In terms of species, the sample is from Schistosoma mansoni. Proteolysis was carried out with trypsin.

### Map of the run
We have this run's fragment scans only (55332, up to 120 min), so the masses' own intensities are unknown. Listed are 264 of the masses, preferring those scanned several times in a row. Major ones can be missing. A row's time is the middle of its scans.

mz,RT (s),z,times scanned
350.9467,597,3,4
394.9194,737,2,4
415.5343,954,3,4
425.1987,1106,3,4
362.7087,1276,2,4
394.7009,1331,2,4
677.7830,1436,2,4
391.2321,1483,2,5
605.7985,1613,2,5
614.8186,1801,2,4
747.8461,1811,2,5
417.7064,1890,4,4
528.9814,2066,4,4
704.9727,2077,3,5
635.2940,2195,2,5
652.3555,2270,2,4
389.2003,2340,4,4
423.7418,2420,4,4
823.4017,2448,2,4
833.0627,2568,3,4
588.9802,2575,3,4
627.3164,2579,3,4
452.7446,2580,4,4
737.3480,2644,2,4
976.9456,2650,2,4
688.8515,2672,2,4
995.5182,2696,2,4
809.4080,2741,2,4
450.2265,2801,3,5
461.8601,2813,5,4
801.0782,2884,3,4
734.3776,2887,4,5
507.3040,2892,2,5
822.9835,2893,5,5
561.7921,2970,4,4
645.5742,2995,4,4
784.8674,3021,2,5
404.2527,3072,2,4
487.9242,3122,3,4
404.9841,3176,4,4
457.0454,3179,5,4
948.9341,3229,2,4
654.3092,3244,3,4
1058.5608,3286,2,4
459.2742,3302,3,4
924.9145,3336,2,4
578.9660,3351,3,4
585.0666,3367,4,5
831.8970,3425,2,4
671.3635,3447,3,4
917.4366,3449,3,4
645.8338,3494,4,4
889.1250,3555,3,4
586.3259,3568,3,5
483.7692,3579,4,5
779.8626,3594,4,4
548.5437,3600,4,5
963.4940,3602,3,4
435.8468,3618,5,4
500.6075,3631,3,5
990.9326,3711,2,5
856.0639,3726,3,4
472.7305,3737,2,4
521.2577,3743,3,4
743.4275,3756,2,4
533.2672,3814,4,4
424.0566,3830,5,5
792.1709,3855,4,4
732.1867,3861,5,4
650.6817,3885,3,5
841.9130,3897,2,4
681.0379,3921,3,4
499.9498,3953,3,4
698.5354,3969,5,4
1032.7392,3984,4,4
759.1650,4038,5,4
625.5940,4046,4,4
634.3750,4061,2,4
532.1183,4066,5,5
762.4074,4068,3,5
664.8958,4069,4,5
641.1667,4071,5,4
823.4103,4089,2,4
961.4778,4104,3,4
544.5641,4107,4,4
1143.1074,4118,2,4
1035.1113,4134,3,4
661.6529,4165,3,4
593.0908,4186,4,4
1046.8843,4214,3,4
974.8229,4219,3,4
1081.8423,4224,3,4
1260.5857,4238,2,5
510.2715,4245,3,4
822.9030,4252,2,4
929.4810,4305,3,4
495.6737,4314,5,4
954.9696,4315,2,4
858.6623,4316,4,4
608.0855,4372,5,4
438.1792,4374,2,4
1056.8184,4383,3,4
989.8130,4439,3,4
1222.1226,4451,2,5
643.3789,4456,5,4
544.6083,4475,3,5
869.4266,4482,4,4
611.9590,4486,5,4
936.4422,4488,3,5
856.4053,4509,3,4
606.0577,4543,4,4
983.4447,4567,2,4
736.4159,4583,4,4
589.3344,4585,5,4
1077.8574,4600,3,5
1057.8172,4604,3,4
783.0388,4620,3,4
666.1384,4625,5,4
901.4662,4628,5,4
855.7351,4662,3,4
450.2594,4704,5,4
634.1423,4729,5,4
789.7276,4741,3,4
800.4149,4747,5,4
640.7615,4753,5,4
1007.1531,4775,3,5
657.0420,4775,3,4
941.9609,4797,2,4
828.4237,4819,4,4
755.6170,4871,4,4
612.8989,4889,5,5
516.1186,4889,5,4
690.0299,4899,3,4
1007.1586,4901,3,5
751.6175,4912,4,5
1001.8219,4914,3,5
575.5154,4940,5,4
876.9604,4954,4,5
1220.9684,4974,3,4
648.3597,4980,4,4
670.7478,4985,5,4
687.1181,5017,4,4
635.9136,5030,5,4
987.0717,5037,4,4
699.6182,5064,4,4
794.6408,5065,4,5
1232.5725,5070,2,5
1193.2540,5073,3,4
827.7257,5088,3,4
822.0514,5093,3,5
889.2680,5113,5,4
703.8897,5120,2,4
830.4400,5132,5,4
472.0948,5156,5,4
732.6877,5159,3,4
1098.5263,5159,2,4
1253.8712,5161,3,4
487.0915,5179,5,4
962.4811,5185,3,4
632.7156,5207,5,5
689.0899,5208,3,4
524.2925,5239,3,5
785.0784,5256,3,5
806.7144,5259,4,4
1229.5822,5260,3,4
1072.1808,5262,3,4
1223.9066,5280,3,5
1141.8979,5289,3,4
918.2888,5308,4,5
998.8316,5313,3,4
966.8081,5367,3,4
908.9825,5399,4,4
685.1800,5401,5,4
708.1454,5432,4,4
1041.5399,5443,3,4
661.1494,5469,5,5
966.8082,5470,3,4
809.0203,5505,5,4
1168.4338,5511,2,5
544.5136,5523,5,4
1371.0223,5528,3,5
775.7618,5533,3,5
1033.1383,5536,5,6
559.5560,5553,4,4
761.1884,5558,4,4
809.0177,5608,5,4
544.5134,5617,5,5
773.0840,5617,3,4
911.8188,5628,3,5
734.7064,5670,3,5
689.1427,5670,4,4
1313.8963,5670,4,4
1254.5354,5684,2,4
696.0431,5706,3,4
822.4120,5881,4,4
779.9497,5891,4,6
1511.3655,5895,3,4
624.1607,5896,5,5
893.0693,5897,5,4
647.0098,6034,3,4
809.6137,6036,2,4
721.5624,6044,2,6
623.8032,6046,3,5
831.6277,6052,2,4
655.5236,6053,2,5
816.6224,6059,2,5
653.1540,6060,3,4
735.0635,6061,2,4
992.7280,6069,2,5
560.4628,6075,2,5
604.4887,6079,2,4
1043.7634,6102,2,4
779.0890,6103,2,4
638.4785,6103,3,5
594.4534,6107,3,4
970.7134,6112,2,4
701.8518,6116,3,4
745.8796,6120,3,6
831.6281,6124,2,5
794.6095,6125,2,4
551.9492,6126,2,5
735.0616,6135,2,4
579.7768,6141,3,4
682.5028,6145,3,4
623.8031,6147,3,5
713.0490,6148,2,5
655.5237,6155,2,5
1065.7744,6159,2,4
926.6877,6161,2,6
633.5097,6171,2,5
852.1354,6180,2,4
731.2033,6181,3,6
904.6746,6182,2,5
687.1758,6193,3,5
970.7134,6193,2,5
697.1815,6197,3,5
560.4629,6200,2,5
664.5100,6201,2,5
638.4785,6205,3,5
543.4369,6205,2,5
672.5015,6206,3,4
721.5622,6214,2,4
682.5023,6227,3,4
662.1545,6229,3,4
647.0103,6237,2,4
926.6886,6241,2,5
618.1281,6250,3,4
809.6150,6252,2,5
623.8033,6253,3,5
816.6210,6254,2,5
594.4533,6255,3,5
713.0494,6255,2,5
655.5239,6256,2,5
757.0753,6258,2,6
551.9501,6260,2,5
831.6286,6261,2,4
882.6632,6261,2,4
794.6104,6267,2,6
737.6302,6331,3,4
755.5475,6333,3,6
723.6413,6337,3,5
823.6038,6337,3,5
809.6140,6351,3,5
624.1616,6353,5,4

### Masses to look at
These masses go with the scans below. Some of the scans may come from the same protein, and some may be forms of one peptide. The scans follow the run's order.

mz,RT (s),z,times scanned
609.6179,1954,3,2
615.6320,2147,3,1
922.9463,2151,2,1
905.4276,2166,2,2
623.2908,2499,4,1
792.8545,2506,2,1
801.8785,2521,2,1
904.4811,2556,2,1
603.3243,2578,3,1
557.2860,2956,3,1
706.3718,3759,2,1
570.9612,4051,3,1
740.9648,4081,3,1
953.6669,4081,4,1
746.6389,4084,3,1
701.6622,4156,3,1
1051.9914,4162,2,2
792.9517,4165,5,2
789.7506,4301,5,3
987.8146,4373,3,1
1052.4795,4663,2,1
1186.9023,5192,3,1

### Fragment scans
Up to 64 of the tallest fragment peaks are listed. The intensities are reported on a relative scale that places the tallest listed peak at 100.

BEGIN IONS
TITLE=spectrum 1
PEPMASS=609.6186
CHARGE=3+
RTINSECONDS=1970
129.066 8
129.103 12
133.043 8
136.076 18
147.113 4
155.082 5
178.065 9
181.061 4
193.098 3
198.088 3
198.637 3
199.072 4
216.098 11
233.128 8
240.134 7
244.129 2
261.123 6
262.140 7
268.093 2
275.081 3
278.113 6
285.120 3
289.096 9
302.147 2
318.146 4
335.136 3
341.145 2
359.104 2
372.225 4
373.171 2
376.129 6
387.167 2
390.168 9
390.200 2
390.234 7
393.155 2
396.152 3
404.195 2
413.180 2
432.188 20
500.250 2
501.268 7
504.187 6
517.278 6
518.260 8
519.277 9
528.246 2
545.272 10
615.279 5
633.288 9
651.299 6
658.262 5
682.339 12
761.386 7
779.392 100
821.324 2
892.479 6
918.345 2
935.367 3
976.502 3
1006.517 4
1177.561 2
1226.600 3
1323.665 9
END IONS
First choice: TNC(cam)QPGYNIPYEKDK (prob. 99%)
From: Cathepsin B-like cysteine proteinase (cb2, Q95PM1)
Fragment assignments: 129.103 = y1-H2O+, 133.043 = imm(C(cam)), 136.076 = imm(Y), 147.113 = y1+, 155.082 = internal PG, 198.088 = b2-H2O+, 199.072 = b2-NH3+, 216.098 = b2+, 233.128 = internal PY-CO, 244.129 = y2-H2O+, 261.123 = internal PY, 262.140 = y2+, 275.081 = internal NC(cam), 278.113 = internal YN, 289.096 = internal C(cam)Q, 318.146 = internal PGY, 335.136 = internal GYN, 359.104 = b3-NH3+, 372.225 = y3-H2O+, 373.171 = internal EKD, 376.129 = b3+, 390.168 = internal PYE, 390.200 = y6++, 390.234 = y3+, 432.188 = internal PGYN, 501.268 = y4-H2O+, 504.187 = b4+, 518.260 = internal PYEK, 519.277 = y4+, 545.272 = internal PGYNI, 633.288 = internal PYEKD, 658.262 = b6+, 682.339 = y5+, 761.386 = y6-H2O+, 779.392 = y6+, 821.324 = b7+, 892.479 = y7+, 918.345 = b8-NH3+, 935.367 = b8+, 1006.517 = y8+, 1226.600 = y10+, 1323.665 = y11+

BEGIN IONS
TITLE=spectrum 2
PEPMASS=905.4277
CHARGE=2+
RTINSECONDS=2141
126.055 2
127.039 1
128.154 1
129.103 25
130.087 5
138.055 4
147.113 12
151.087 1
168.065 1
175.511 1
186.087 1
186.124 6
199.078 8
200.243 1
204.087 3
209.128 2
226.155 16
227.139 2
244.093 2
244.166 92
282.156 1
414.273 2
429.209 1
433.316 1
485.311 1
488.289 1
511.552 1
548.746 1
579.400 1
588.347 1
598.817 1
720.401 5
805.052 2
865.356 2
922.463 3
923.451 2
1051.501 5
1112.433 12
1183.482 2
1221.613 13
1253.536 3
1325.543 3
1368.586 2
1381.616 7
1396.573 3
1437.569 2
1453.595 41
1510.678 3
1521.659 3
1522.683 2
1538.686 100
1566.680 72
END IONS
First choice: GKNEC(cam)GIESDVNAGIPK plus a sodium ion in place of a proton (+21.982 Da), site not determined (prob. 90%)
From: Cathepsin B-like cysteine proteinase (cb2, Q95PM1)
Fragment assignments: 129.103 = y1-H2O+, 130.087 = y1-NH3+, 147.113 = y1+, 186.087 = internal NA, 186.124 = b2+, 226.155 = y2-H2O+, 227.139 = y2-NH3+, 244.093 = internal NE, 244.166 = y2+, 282.156 = b3-H2O+, 414.273 = y4+, 429.209 = b4+, 485.311 = y5+, 922.463 = y9+, 1051.501 = y10+, 1112.433 = b10+, 1221.613 = y12+, 1325.543 = b12+, 1368.586 = a13+, 1396.573 = b13+, 1453.595 = b14+, 1510.678 = y14+, 1538.686 = a15+, 1566.680 = b15+

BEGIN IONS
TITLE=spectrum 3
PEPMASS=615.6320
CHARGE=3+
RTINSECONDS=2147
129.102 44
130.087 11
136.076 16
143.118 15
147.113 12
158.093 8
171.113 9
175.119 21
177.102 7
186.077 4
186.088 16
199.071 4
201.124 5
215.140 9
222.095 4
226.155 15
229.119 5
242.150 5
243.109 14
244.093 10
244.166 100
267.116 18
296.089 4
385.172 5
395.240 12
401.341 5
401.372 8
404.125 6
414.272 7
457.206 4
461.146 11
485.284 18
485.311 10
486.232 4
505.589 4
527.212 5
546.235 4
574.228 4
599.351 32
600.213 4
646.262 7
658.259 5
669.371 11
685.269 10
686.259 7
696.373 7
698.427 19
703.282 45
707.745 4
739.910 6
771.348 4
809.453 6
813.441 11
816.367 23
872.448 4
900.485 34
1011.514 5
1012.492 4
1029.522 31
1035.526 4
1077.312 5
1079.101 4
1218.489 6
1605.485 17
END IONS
Relative to scan 2, this peptide measures about 35.03 Da heavier. The peaks in common include scan 2's y1+, y2+, y4+ and y5+.
First choice: (cam)-GKNEC(cam)GIESDVNAGIPK (prob. 75%)
From: Cathepsin B-like cysteine proteinase (cb2, Q95PM1), if the peptide is right
Fragment assignments: 129.102 = y1-H2O+, 130.087 = y1-NH3+, 143.118 = internal GI-CO, 147.113 = y1+, 158.093 = internal NA-CO, 171.113 = internal GI, 186.088 = internal NA, 226.155 = y2-H2O+, 242.150 = internal AGI, 243.109 = internal NAG, 244.093 = internal NE, 244.166 = y2+, 404.125 = internal NEC(cam), 414.272 = y4+, 461.146 = internal NEC(cam)G, 485.311 = y5+, 486.232 = b4+, 599.351 = y6+, 646.262 = b5+, 685.269 = b6-H2O+, 686.259 = b6-NH3+, 698.427 = y7+, 703.282 = b6+, 813.441 = y8+, 816.367 = b7+, 900.485 = y9+, 1011.514 = y10-H2O+, 1012.492 = y10-NH3+, 1029.522 = y10+

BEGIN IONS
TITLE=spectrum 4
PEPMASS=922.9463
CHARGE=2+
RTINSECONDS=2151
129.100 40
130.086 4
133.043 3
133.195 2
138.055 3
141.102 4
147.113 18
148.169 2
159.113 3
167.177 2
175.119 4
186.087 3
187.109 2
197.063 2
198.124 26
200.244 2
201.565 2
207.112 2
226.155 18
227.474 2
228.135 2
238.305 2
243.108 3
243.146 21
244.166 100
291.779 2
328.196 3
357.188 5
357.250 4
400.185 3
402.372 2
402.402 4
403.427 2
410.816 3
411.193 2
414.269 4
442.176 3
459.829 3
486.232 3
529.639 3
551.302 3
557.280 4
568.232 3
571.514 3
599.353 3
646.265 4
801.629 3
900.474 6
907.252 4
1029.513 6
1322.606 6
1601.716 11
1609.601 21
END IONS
Against scan 2, this peptide measures about 35.04 Da heavier. Shared peaks include scan 2's y1+, y2+ and y4+. Moved by the same mass: scan 2's b15+ to 1601.716.
First choice: (cam)-GKNEC(cam)GIESDVNAGIPK (prob. 75%)
From: Cathepsin B-like cysteine proteinase (cb2, Q95PM1), if the peptide is right
Fragment assignments: 130.086 = y1-NH3+, 133.043 = imm(C(cam)), 147.113 = y1+, 186.087 = internal NA, 226.155 = y2-H2O+, 243.108 = internal NAG, 243.146 = b2+, 244.166 = y2+, 357.188 = b3+, 357.250 = y3+, 400.185 = internal DVNA, 414.269 = y4+, 486.232 = b4+, 599.353 = y6+, 646.265 = b5+, 900.474 = y9+, 1029.513 = y10+, 1601.716 = b15+

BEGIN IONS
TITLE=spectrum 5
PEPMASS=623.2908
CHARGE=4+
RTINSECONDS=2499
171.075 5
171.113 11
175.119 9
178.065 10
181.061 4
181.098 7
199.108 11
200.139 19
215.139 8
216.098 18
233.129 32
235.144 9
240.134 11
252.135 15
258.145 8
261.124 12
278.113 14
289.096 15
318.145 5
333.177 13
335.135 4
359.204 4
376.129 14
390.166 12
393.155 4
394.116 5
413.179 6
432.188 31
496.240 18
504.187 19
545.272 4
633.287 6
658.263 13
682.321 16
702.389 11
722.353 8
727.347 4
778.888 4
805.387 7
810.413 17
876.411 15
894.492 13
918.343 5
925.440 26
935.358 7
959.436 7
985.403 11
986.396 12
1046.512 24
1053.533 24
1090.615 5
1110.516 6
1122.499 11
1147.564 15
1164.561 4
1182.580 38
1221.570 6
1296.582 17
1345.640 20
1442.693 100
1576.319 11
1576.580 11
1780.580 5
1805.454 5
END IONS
Against scan 1, the neutral mass is about 663.30 Da heavier. Recurring here: that scan's b2+, b3+, b4+, b6+ and b8+. Shifted by that mass: that scan's y1+ to 810.413 (y6+ here), y2+ to 925.440 (y7+ here), y3+ to 1053.533 (y8+ here), y4+ to 1182.580 (y9+ here), y5+ to 1345.640 (y10+ here).
First choice: TNC(cam)QPGYNIPYEKDKWYGEK (prob. 99%)
From: Cathepsin B-like cysteine proteinase (cb2, Q95PM1)
Fragment assignments: 216.098 = b2+, 233.129 = internal PY-CO, 258.145 = y2-H2O+, 261.124 = internal PY, 278.113 = internal YN, 289.096 = internal C(cam)Q, 318.145 = internal PGY, 333.177 = y3+, 335.135 = internal GYN, 376.129 = b3+, 390.166 = internal PYE, 432.188 = internal PGYN, 496.240 = y4+, 504.187 = b4+, 545.272 = internal PGYNI, 633.287 = internal PYEKD, 658.263 = b6+, 682.321 = y5+, 810.413 = y6+, 918.343 = b8-NH3+, 925.440 = y7+, 935.358 = b8+, 1053.533 = y8+, 1164.561 = y9-H2O+, 1182.580 = y9+, 1345.640 = y10+, 1442.693 = y11+

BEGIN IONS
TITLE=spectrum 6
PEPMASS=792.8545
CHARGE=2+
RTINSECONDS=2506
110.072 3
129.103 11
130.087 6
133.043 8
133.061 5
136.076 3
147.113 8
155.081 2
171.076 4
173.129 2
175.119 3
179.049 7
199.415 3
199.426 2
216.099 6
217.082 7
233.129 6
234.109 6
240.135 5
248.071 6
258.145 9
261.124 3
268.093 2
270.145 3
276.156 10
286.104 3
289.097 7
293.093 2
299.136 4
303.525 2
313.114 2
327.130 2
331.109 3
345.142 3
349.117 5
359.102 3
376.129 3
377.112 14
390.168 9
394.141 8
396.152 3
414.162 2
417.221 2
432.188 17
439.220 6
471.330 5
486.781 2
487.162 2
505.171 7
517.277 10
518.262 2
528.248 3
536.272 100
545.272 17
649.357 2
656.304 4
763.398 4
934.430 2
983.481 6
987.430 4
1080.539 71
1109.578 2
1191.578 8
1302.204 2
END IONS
First choice: TN(deam)C(cam)QPGYNIPYEK (prob. 98%)
From: Cathepsin B-like cysteine proteinase (cb2, Q95PM1)
Fragment assignments: 129.103 = y1-H2O+, 130.087 = y1-NH3+, 133.043 = imm(C(cam)), 136.076 = imm(Y), 147.113 = y1+, 155.081 = internal PG, 217.082 = b2+, 233.129 = internal PY-CO, 258.145 = y2-H2O+, 261.124 = internal PY, 276.156 = y2+, 289.097 = internal C(cam)Q, 349.117 = a3+, 359.102 = b3-H2O+, 377.112 = b3+, 390.168 = internal PYE, 432.188 = internal PGYN, 439.220 = y3+, 487.162 = b4-H2O+, 505.171 = b4+, 518.262 = y4-H2O+, 536.272 = y4+, 545.272 = internal PGYNI, 649.357 = y5+, 763.398 = y6+, 983.481 = y8+, 1080.539 = y9+, 1191.578 = y10-NH3+

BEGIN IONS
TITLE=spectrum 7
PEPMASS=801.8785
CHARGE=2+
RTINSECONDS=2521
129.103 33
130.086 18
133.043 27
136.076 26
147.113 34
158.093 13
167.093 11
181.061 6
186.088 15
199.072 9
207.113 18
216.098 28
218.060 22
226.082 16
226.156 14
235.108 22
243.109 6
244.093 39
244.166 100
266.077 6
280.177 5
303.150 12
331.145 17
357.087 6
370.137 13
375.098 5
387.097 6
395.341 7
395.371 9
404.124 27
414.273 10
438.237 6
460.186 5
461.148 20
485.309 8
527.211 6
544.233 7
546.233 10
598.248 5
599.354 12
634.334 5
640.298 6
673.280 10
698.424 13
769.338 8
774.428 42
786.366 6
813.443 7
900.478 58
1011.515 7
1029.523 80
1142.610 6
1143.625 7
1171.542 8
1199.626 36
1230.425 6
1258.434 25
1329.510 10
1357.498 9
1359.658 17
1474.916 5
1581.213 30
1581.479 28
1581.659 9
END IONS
Relative to scan 2, the neutral mass is about 207.10 Da lighter. Recurring here: scan 2's y1+, y2+, y4+ and y5+.
First choice: NEC(cam)GIESDVNAGIPK (prob. 99%)
From: Cathepsin B-like cysteine proteinase (cb2, Q95PM1)
Fragment assignments: 129.103 = y1-H2O+, 130.086 = y1-NH3+, 133.043 = imm(C(cam)), 147.113 = y1+, 158.093 = internal NA-CO, 186.088 = internal NA, 216.098 = a2+, 218.060 = internal C(cam)G, 226.082 = b2-H2O+, 226.156 = y2-H2O+, 243.109 = internal NAG, 244.093 = b2+, 244.166 = y2+, 331.145 = internal C(cam)GI, 387.097 = b3-NH3+, 404.124 = b3+, 414.273 = y4+, 460.186 = internal EC(cam)GI, 461.148 = b4+, 485.309 = y5+, 599.354 = y6+, 698.424 = y7+, 813.443 = y8+, 900.478 = y9+, 1011.515 = y10-H2O+, 1029.523 = y10+, 1142.610 = y11+, 1199.626 = y12+, 1359.658 = y13+

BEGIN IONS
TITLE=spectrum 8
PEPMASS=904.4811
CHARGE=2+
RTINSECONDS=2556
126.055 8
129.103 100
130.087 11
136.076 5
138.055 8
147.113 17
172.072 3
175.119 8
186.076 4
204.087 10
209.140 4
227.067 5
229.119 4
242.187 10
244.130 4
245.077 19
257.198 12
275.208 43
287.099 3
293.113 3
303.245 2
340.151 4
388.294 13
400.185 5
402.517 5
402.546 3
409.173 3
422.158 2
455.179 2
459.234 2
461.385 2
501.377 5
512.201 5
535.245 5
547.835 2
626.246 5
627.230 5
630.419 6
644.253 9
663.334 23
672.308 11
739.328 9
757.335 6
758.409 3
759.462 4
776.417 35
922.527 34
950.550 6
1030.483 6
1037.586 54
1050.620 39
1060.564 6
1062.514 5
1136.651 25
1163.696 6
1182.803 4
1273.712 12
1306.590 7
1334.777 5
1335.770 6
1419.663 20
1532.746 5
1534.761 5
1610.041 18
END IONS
First choice: EDLDGNIKYEELIKK with an M+1 precursor (prob. 90%)
From: Putative myosin light chain 1 (A0A3Q0KF84)
Fragment assignments: 129.103 = y1-H2O+, 130.087 = y1-NH3+, 136.076 = imm(Y), 147.113 = y1+, 172.072 = internal GN, 227.067 = b2-H2O+, 229.119 = internal DL, 242.187 = internal IK, 245.077 = b2+, 257.198 = y2-H2O+, 275.208 = y2+, 287.099 = internal DGN, 293.113 = internal YE, 340.151 = b3-H2O+, 388.294 = y3+, 400.185 = internal LDGN, 422.158 = internal YEE, 455.179 = b4-H2O+, 501.377 = y4+, 512.201 = b5-H2O+, 535.245 = internal YEEL, 626.246 = b6-H2O+, 627.230 = b6-NH3+, 630.419 = y5+, 644.253 = b6+, 739.328 = b7-H2O+, 757.335 = b7+, 759.462 = y6+, 922.527 = y7+, 1030.483 = b9-H2O+, 1050.620 = y8+, 1163.696 = y9+, 1306.590 = b11+, 1334.777 = y11+, 1335.770 = y11+ M+1, 1419.663 = b12+, 1532.746 = b13+

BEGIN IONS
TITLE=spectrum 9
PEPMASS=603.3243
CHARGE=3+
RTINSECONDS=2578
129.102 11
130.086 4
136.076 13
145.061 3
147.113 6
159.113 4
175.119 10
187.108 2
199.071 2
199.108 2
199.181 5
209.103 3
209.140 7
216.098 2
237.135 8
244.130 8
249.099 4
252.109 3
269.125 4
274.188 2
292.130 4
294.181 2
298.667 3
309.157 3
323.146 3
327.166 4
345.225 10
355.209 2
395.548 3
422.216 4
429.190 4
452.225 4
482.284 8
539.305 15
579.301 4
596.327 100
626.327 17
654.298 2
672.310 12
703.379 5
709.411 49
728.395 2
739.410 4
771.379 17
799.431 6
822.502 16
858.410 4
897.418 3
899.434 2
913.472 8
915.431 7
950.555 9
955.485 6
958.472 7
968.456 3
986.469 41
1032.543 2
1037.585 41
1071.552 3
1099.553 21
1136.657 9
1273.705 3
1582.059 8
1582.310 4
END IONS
First choice: SGVYQHVSGALLGGHAVR (prob. 99%)
From: Cathepsin B-like cysteine proteinase (cb2, Q95PM1)
Fragment assignments: 136.076 = imm(Y), 145.061 = b2+, 159.113 = internal VS-CO, 175.119 = y1+, 187.108 = internal VS, 209.103 = internal HA, 209.140 = internal HV-CO, 216.098 = internal SGA, 237.135 = internal HV, 244.130 = b3+, 252.109 = internal GGH, 274.188 = y2+, 292.130 = internal YQ, 298.667 = y6++, 323.146 = internal GGHA, 345.225 = y3+, 355.209 = y7++, 429.190 = internal YQH, 452.225 = internal QHVS, 482.284 = y4+, 539.305 = y5+, 579.301 = y6-NH3+, 596.327 = y6+, 626.327 = b13-H2O++, 654.298 = b6-H2O+, 672.310 = b6+, 709.411 = y7+, 771.379 = b7+, 822.502 = y8+, 858.410 = b8+, 897.418 = b9-H2O+, 915.431 = b9+, 950.555 = y10+, 958.472 = a10+, 968.456 = b10-H2O+, 986.469 = b10+, 1037.585 = y11+, 1071.552 = a11+, 1099.553 = b11+, 1136.657 = y12+, 1273.705 = y13+

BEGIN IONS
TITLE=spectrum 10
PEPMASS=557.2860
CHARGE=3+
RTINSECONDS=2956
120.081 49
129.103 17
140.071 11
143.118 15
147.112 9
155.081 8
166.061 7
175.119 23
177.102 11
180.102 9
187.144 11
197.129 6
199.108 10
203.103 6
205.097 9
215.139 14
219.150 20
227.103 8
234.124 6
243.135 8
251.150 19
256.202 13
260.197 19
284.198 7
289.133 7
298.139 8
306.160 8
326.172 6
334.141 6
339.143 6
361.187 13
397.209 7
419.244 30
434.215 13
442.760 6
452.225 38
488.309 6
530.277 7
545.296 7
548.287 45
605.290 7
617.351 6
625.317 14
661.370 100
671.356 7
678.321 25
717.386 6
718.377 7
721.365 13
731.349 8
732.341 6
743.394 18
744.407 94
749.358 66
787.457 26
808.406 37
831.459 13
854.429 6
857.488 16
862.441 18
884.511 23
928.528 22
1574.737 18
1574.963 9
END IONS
First choice: IHSNPEAIM(ox)LELMR (prob. 99%)
From: Cathepsin B-like cysteine proteinase (cb2, Q95PM1)
Fragment assignments: 175.119 = y1+, 199.108 = internal PE-CO, 215.139 = internal LE-CO, 227.103 = internal PE, 243.135 = internal LE, 251.150 = b2+, 289.133 = y2-NH3+, 298.139 = internal PEA, 306.160 = y2+, 339.143 = internal HSN, 419.244 = y3+, 434.215 = b4-H2O+, 452.225 = b4+, 530.277 = y4-H2O+, 548.287 = y4+, 661.370 = y5+, 678.321 = b6+, 721.365 = a7+, 731.349 = b7-H2O+, 744.407 = y6-CH4SO+, 749.358 = b7+, 808.406 = y6+, 857.488 = y7-CH4SO+, 862.441 = b8+, 928.528 = y8-CH4SO+
Probable second peptide in the scan: ETPGLEIDLK, charge 2, m/z 557.80; its peaks: 147.112 = y1+, 260.197 = y2+, 488.309 = y4+, 617.351 = y5+, 787.457 = y7+, 884.511 = y8+

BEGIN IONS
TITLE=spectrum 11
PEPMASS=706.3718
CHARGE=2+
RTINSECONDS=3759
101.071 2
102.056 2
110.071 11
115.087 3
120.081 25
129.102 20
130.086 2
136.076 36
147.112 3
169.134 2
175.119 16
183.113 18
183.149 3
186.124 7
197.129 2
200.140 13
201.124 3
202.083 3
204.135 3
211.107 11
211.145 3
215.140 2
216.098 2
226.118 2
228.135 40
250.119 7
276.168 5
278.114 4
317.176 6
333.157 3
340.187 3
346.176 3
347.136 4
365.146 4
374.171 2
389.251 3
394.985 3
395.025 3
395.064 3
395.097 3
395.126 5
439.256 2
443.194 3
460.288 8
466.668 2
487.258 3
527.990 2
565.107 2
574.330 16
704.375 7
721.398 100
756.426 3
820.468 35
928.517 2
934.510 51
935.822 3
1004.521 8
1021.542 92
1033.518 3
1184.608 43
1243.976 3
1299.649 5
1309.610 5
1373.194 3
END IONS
First choice: LNYSNVFNALTR (prob. 99%)
From: Mitochondrial 2-oxoglutarate/malate carrier protein (G4V6B1)
Fragment assignments: 120.081 = imm(F), 136.076 = imm(Y), 175.119 = y1+, 197.129 = internal LT-H2O, 200.140 = a2+, 202.083 = internal SN, 211.107 = b2-NH3+, 215.140 = internal LT, 228.135 = b2+, 250.119 = internal NY-CO, 276.168 = y2+, 278.114 = internal NY, 333.157 = internal FNA, 347.136 = internal NYS-H2O, 365.146 = internal NYS, 374.171 = b3-NH3+, 389.251 = y3+, 460.288 = y4+, 574.330 = y5+, 704.375 = y6-NH3+, 721.398 = y6+, 820.468 = y7+, 934.510 = y8+, 1004.521 = y9-NH3+, 1021.542 = y9+, 1184.608 = y10+

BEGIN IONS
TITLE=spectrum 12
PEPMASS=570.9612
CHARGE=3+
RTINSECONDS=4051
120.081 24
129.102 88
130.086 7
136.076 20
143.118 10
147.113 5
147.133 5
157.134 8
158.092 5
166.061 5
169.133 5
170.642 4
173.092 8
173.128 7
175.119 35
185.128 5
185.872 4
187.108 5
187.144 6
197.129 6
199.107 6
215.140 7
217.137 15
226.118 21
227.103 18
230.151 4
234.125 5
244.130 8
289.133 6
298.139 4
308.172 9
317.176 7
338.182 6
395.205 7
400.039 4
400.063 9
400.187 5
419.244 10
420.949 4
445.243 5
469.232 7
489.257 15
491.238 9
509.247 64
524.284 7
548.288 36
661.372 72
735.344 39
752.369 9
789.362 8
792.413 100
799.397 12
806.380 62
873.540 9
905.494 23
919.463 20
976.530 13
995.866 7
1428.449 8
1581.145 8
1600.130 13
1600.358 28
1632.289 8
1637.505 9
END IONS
Relative to scan 10, the neutral mass is about 41.03 Da heavier. The peaks in common include that scan's y1+, y3+, y4+ and y5+.
First choice: (cam)-IHSNPEAIMLELMR (prob. 65%) or IH(cam)SNPEAIMLELMR (prob. 25%)
The fragments leave the site open.
From: Cathepsin B-like cysteine proteinase (cb2, Q95PM1)
Fragment assignments, taking the likeliest candidate: 143.118 = a1+, 157.134 = internal AI-CO, 158.092 = y1-NH3+, 175.119 = y1+, 185.128 = internal AI, 199.107 = internal PE-CO, 227.103 = internal PE, 289.133 = y2-NH3+, 298.139 = internal PEA, 308.172 = b2+, 395.205 = b3+, 419.244 = y3+, 491.238 = b4-H2O+, 509.247 = b4+, 548.288 = y4+, 661.372 = y5+, 735.344 = b6+, 792.413 = y6+, 806.380 = b7+, 905.494 = y7+, 919.463 = b8+, 976.530 = y8+

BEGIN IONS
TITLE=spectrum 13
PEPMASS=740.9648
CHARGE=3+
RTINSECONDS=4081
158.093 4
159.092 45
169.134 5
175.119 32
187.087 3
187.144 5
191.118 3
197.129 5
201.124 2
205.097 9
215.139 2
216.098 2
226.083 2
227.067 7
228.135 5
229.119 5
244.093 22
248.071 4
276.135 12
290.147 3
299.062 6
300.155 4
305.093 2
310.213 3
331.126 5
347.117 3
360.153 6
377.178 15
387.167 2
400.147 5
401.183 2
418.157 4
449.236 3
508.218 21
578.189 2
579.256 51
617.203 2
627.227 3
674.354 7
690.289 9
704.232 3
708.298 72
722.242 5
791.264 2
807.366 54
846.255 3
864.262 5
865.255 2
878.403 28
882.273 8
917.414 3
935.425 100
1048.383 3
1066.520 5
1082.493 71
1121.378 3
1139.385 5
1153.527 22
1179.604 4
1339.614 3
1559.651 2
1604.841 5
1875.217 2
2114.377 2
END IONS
First choice: DQSSC(cam)GSC(cam)WAFGAVEAMSDR (prob. 99%)
From: Cathepsin B-like cysteine proteinase (cb2, Q95PM1)
Fragment assignments: 158.093 = y1-NH3+, 159.092 = imm(W), 175.119 = y1+, 201.124 = internal VE-CO, 205.097 = internal FG, 216.098 = a2+, 226.083 = b2-H2O+, 227.067 = b2-NH3+, 228.135 = internal GAV, 229.119 = internal VE, 244.093 = b2+, 248.071 = internal SC(cam), 276.135 = internal AFG, 290.147 = y2+, 300.155 = internal AVE, 305.093 = internal SC(cam)G, 331.126 = b3+, 347.117 = internal C(cam)W, 360.153 = y3-NH3+, 377.178 = y3+, 400.147 = b4-H2O+, 418.157 = b4+, 508.218 = y4+, 578.189 = b5+, 579.256 = y5+, 617.203 = b6-H2O+, 690.289 = y6-H2O+, 704.232 = b7-H2O+, 708.298 = y6+, 722.242 = b7+, 807.366 = y7+, 864.262 = b8-H2O+, 878.403 = y8+, 882.273 = b8+, 917.414 = y9-H2O+, 935.425 = y9+, 1082.493 = y10+, 1121.378 = b10-H2O+, 1139.385 = b10+, 1153.527 = y11+, 1339.614 = y12+

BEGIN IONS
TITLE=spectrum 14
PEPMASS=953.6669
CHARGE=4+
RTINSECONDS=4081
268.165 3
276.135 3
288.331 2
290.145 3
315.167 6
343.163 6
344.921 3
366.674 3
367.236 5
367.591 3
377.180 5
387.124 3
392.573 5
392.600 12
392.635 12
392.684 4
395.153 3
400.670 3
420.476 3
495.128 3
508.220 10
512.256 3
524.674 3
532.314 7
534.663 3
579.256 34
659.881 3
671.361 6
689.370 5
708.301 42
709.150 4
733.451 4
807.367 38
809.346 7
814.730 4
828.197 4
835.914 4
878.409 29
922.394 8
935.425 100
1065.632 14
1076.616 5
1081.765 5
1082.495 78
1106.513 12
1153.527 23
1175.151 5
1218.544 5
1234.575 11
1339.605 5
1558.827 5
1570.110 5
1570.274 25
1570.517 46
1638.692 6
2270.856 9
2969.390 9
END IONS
Relative to scan 13, this peptide measures about 1590.77 Da heavier. Shared peaks include scan 13's y5+, y6+, y7+, y8+, y9+, y10+, y11+ and y12+.
First choice: VEWPHC(cam)PSISEIRDQSSC(cam)GSC(cam)WAFGAVEAMSDR (prob. 90%)
From: Cathepsin B-like cysteine proteinase (cb2, Q95PM1)
Fragment assignments: 276.135 = internal AFG, 290.145 = y2+, 377.180 = y3+, 395.153 = internal PHC(cam), 508.220 = y4+, 512.256 = b4+, 579.256 = y5+, 708.301 = y6+, 807.367 = y7+, 809.346 = b6+, 878.409 = y8+, 935.425 = y9+, 1082.495 = y10+, 1106.513 = b9+, 1153.527 = y11+, 1339.605 = y12+

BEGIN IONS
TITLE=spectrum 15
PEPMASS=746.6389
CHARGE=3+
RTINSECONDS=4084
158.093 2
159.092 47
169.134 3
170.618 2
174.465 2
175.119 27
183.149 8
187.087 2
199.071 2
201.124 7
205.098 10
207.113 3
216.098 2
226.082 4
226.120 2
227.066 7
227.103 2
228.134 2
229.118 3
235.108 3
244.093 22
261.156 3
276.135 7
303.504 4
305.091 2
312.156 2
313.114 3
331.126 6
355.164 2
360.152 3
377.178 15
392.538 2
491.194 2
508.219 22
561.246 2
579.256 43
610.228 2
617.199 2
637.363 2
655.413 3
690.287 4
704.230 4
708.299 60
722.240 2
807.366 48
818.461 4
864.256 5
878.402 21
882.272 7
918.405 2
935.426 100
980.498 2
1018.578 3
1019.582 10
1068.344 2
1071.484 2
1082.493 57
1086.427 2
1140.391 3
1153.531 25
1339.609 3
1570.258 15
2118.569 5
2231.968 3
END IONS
First choice: DQSSC(cam)GSC(cam)W(ox)AFGAVEAMSDR with an M+1 precursor (prob. 85%)
From: Cathepsin B-like cysteine proteinase (cb2, Q95PM1)
Fragment assignments: 158.093 = y1-NH3+, 159.092 = imm(W), 175.119 = y1+, 201.124 = internal VE-CO, 205.098 = internal FG, 216.098 = a2+, 226.082 = b2-H2O+, 227.066 = b2-NH3+, 228.134 = internal GAV, 229.118 = internal VE, 244.093 = b2+, 276.135 = internal AFG, 305.091 = internal SC(cam)G, 313.114 = b3-H2O+, 331.126 = b3+, 360.152 = y3-NH3+, 377.178 = y3+, 491.194 = y4-NH3+, 508.219 = y4+, 561.246 = y5-H2O+, 579.256 = y5+, 617.199 = b6-H2O+, 690.287 = y6-H2O+, 704.230 = b7-H2O+, 708.299 = y6+, 722.240 = b7+, 807.366 = y7+, 864.256 = b8-H2O+, 878.402 = y8+, 882.272 = b8+, 918.405 = y9-NH3+, 935.426 = y9+, 1082.493 = y10+, 1153.531 = y11+

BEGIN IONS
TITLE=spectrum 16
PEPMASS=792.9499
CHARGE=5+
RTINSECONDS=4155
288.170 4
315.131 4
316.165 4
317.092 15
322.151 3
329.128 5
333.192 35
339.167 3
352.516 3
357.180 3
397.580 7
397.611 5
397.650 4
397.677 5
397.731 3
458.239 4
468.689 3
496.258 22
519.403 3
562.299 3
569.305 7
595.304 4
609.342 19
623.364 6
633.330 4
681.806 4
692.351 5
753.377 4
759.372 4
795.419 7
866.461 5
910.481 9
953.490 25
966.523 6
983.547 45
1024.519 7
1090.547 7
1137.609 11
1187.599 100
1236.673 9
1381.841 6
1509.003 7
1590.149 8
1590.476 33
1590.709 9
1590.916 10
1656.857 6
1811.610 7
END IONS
First choice: HKPFLSAENLVSC(cam)C(cam)SSC(cam)GM(ox)GC(cam)NGGFPHSAWLYWK (prob. 90%)
From: Cathepsin B-like cysteine proteinase (cb2, Q95PM1)
Fragment assignments: 315.131 = internal AEN, 316.165 = y2-NH3+, 322.151 = internal PHS, 333.192 = y2+, 339.167 = internal ENL-H2O, 357.180 = internal ENL, 458.239 = internal SAWL, 496.258 = y3+, 569.305 = b10++, 609.342 = y4+, 623.364 = b5+, 692.351 = internal PHSAWL, 795.419 = y5+, 866.461 = y6+, 910.481 = b8+, 953.490 = y7+, 1024.519 = b9+, 1090.547 = y8+, 1137.609 = b10+, 1187.599 = y9+, 1236.673 = b11+

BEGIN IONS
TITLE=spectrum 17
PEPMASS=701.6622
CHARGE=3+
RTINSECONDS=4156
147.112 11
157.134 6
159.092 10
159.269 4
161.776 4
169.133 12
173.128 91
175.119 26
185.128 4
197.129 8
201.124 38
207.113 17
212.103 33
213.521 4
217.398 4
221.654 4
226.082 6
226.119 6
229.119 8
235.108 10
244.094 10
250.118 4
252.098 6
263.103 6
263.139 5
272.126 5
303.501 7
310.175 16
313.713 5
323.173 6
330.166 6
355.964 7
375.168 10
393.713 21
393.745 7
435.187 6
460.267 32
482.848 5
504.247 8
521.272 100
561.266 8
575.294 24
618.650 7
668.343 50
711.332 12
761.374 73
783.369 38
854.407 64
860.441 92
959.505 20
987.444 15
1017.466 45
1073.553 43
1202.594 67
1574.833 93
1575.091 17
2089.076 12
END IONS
First choice: NGPVEVDFEVYADFPNYK (prob. 99%)
From: Cathepsin B-like cysteine proteinase (cb2, Q95PM1)
Fragment assignments: 147.112 = y1+, 252.098 = b3-NH3+, 310.175 = y2+, 375.168 = internal PNY, 504.247 = y4-NH3+, 521.272 = y4+, 668.343 = y5+, 711.332 = b7+, 783.369 = y6+, 854.407 = y7+, 987.444 = b9+, 1017.466 = y8+
Probable second peptide in the scan: TVENVVWDWVR, charge 2, m/z 701.86; its peaks: 175.119 = y1+, 201.124 = b2+, 330.166 = b3+, 460.267 = y3+, 575.294 = y4+, 761.374 = y5+, 860.441 = y6+, 959.505 = y7+, 1073.553 = y8+, 1202.594 = y9+

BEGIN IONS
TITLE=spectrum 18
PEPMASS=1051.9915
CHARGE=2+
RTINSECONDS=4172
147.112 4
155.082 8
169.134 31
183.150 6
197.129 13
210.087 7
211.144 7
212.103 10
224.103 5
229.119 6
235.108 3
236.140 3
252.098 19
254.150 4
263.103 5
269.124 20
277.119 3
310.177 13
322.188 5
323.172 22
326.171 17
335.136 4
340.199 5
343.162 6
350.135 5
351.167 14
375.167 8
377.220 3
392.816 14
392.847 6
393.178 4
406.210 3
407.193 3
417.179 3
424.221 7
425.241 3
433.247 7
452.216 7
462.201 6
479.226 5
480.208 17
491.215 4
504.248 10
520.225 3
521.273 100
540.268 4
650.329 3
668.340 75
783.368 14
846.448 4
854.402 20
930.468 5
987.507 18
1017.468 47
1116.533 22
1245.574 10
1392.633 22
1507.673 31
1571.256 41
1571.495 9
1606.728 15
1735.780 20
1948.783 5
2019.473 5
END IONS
The same neutral mass as scan 17, in a different charge state and at about the same time. The peaks in common include that scan's y1+, y2+, y4+, y5+, y6+, y7+ and y8+.
First choice: NGPVEVDFEVYADFPNYK (prob. 99%)
From: Cathepsin B-like cysteine proteinase (cb2, Q95PM1)
Fragment assignments: 147.112 = y1+, 155.082 = internal GP, 169.134 = internal PV-CO, 197.129 = internal PV, 212.103 = internal PN, 229.119 = internal VE, 235.108 = internal YA, 252.098 = b3-NH3+, 254.150 = internal GPV, 263.103 = internal DF, 269.124 = b3+, 277.119 = internal FE, 310.177 = y2+, 326.171 = internal PVE, 350.135 = internal YAD, 351.167 = b4-NH3+, 375.167 = internal PNY, 406.210 = y3-H2O+, 407.193 = y3-NH3+, 424.221 = y3+, 425.241 = internal PVEV, 479.226 = b5-H2O+, 480.208 = b5-NH3+, 491.215 = internal EVDF, 504.248 = y4-NH3+, 521.273 = y4+, 540.268 = internal PVEVD, 668.340 = y5+, 783.368 = y6+, 854.402 = y7+, 1017.468 = y8+, 1116.533 = y9+, 1245.574 = y10+, 1392.633 = y11+, 1507.673 = y12+, 1606.728 = y13+, 1735.780 = y14+

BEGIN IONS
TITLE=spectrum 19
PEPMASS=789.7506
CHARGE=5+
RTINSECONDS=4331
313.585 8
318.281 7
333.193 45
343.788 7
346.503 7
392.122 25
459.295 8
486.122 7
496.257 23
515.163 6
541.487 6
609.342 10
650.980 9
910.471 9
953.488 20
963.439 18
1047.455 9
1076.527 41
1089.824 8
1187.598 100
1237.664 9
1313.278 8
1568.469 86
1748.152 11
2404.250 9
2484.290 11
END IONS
Against scan 16, this peptide measures about 16.00 Da lighter. Recurring here: scan 16's b8+, y2+, y3+, y4+, y7+ and y9+.
First choice: HKPFLSAENLVSC(cam)C(cam)SSC(cam)GMGC(cam)NGGFPHSAWLYWK (prob. 60%)
From: Cathepsin B-like cysteine proteinase (cb2, Q95PM1), if the peptide is right
Fragment assignments: 333.193 = y2+, 392.122 = internal SSC(cam)G, 496.257 = y3+, 609.342 = y4+, 910.471 = b8+, 953.488 = y7+, 1187.598 = y9+

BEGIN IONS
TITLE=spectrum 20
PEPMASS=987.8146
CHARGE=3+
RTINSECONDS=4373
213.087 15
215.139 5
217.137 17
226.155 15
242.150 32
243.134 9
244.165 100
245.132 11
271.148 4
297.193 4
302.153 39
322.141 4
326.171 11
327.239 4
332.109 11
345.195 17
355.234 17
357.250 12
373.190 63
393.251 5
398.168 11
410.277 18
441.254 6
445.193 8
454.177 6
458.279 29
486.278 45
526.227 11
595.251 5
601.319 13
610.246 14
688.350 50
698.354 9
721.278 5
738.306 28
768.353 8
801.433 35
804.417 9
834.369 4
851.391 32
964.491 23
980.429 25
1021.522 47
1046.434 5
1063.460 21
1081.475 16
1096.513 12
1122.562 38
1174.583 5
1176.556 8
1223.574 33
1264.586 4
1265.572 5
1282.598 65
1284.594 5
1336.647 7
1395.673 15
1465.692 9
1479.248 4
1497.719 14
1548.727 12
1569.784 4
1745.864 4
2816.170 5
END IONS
First choice: MLGALPDPNGEQLETLC(cam)TGYISDELPK (prob. 99%)
From: Cathepsin B-like cysteine proteinase (cb2, Q95PM1)
Fragment assignments: 213.087 = internal PD, 215.139 = internal TL, 217.137 = a2+, 226.155 = y2-H2O+, 242.150 = internal QL, 243.134 = internal LE, 244.165 = y2+, 245.132 = b2+, 302.153 = b3+, 322.141 = internal TGY, 326.171 = internal LPD, 332.109 = internal SDE, 345.195 = a4+, 355.234 = internal LGAL, 357.250 = y3+, 373.190 = b4+, 398.168 = internal PNGE, 445.193 = internal ISDE, 458.279 = a5+, 486.278 = b5+, 526.227 = internal PNGEQ, 601.319 = y5+, 610.246 = internal PDPNGE, 688.350 = y6+, 698.354 = b7+, 801.433 = y7+, 964.491 = y8+, 1021.522 = y9+, 1122.562 = y10+, 1223.574 = b12+, 1264.586 = y11-H2O+, 1265.572 = y11-NH3+, 1282.598 = y11+, 1336.647 = b13+, 1395.673 = y12+, 1465.692 = b14+, 1548.727 = b15-H2O+

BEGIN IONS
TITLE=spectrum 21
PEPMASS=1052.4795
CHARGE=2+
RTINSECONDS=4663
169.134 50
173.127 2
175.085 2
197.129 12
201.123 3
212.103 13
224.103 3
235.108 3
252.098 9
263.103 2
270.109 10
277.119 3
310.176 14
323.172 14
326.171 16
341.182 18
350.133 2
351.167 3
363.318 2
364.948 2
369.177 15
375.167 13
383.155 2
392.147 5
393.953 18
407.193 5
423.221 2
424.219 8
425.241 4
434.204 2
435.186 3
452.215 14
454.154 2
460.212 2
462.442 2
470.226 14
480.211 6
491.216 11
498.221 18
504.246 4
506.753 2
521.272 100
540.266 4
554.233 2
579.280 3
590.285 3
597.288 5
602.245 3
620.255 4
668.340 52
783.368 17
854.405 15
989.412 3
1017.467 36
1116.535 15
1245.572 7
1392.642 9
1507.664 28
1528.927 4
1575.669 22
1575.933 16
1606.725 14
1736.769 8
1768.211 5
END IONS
Compared with scan 18, the neutral mass is about 0.98 Da heavier. The peaks in common include that scan's y5+, y6+, y7+, y8+, y9+, y10+, y11+ and y12+.
First choice: N(deam)GPVEVDFEVYADFPNYK (prob. 98%)
From: Cathepsin B-like cysteine proteinase (cb2, Q95PM1)
Fragment assignments: 169.134 = internal PV-CO, 197.129 = internal PV, 212.103 = internal PN, 235.108 = internal YA, 252.098 = b3-H2O+, 263.103 = internal DF, 270.109 = b3+, 277.119 = internal FE, 310.176 = y2+, 326.171 = internal PVE, 341.182 = a4+, 350.133 = internal YAD, 351.167 = b4-H2O+, 369.177 = b4+, 375.167 = internal PNY, 392.147 = internal DFE, 407.193 = y3-NH3+, 424.219 = y3+, 425.241 = internal PVEV, 470.226 = a5+, 480.211 = b5-H2O+, 491.216 = internal EVDF, 498.221 = b5+, 504.246 = y4-NH3+, 521.272 = y4+, 540.266 = internal PVEVD, 579.280 = b6-H2O+, 597.288 = b6+, 668.340 = y5+, 783.368 = y6+, 854.405 = y7+, 1017.467 = y8+, 1116.535 = y9+, 1245.572 = y10+, 1392.642 = y11+, 1507.664 = y12+

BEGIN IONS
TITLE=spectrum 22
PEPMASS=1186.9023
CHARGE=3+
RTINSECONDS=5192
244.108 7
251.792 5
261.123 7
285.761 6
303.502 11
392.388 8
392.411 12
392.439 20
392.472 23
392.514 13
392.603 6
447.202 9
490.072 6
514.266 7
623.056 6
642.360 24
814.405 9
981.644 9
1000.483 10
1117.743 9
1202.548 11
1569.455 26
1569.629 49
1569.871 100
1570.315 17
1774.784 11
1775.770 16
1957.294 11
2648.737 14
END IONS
First choice: LLGWGEENNVPYWLIANSWNSDWGDKGYFK (prob. 60%)
From: Cathepsin B-like cysteine proteinase (cb2, Q95PM1), if the peptide is right
Fragment assignments: 514.266 = y4+, 642.360 = y5+, 814.405 = y7+, 1000.483 = y8+, 1202.548 = y10+, 1774.784 = y15+

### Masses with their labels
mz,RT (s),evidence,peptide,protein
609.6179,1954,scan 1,TNC(cam)QPGYNIPYEKDK,cb2
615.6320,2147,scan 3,(cam)-GKNEC(cam)GIESDVNAGIPK (uncertain),"cb2, if the peptide is right"
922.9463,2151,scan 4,(cam)-GKNEC(cam)GIESDVNAGIPK (uncertain),"cb2, if the peptide is right"
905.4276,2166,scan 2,GKNEC(cam)GIESDVNAGIPK + a sodium ion in place of a proton (+21.982 Da) (site open),cb2
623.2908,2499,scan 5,TNC(cam)QPGYNIPYEKDKWYGEK,cb2
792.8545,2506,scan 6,TN(deam)C(cam)QPGYNIPYEK,cb2
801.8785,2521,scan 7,NEC(cam)GIESDVNAGIPK,cb2
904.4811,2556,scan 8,EDLDGNIKYEELIKK with an M+1 precursor,Putative myosin light chain 1 (A0A3Q0KF84)
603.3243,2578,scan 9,SGVYQHVSGALLGGHAVR,cb2
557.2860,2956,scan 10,IHSNPEAIM(ox)LELMR,cb2
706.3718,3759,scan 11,LNYSNVFNALTR,Mitochondrial 2-oxoglutarate/malate carrier protein (G4V6B1)
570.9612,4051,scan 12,(cam)-IHSNPEAIMLELMR (site uncertain),cb2
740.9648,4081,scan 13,DQSSC(cam)GSC(cam)WAFGAVEAMSDR,cb2
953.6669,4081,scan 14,VEWPHC(cam)PSISEIRDQSSC(cam)GSC(cam)WAFGAVEAMSDR,cb2
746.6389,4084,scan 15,DQSSC(cam)GSC(cam)W(ox)AFGAVEAMSDR with an M+1 precursor,cb2
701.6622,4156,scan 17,NGPVEVDFEVYADFPNYK,cb2
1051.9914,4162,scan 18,NGPVEVDFEVYADFPNYK,cb2
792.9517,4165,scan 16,HKPFLSAENLVSC(cam)C(cam)SSC(cam)GM(ox)GC(cam)NGGFPHSAWLYWK,cb2
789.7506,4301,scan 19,HKPFLSAENLVSC(cam)C(cam)SSC(cam)GMGC(cam)NGGFPHSAWLYWK (uncertain),"cb2, if the peptide is right"
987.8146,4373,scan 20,MLGALPDPNGEQLETLC(cam)TGYISDELPK,cb2
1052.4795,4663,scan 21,N(deam)GPVEVDFEVYADFPNYK,cb2
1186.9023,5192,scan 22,LLGWGEENNVPYWLIANSWNSDWGDKGYFK (uncertain),"cb2, if the peptide is right"

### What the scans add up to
- Scans 1, 2, 5, 6, 7, 9, 10, 12, 13, 14, 15, 16, 17, 18, 20 and 21: 12 peptides of Cathepsin B-like cysteine proteinase (cb2, Q95PM1). These scans cover residues 70-96, 102-134, 143-176, 222-241, 245-294 and 328-344 of its 347 residues. Scans 3, 4, 19 and 22 may belong here too.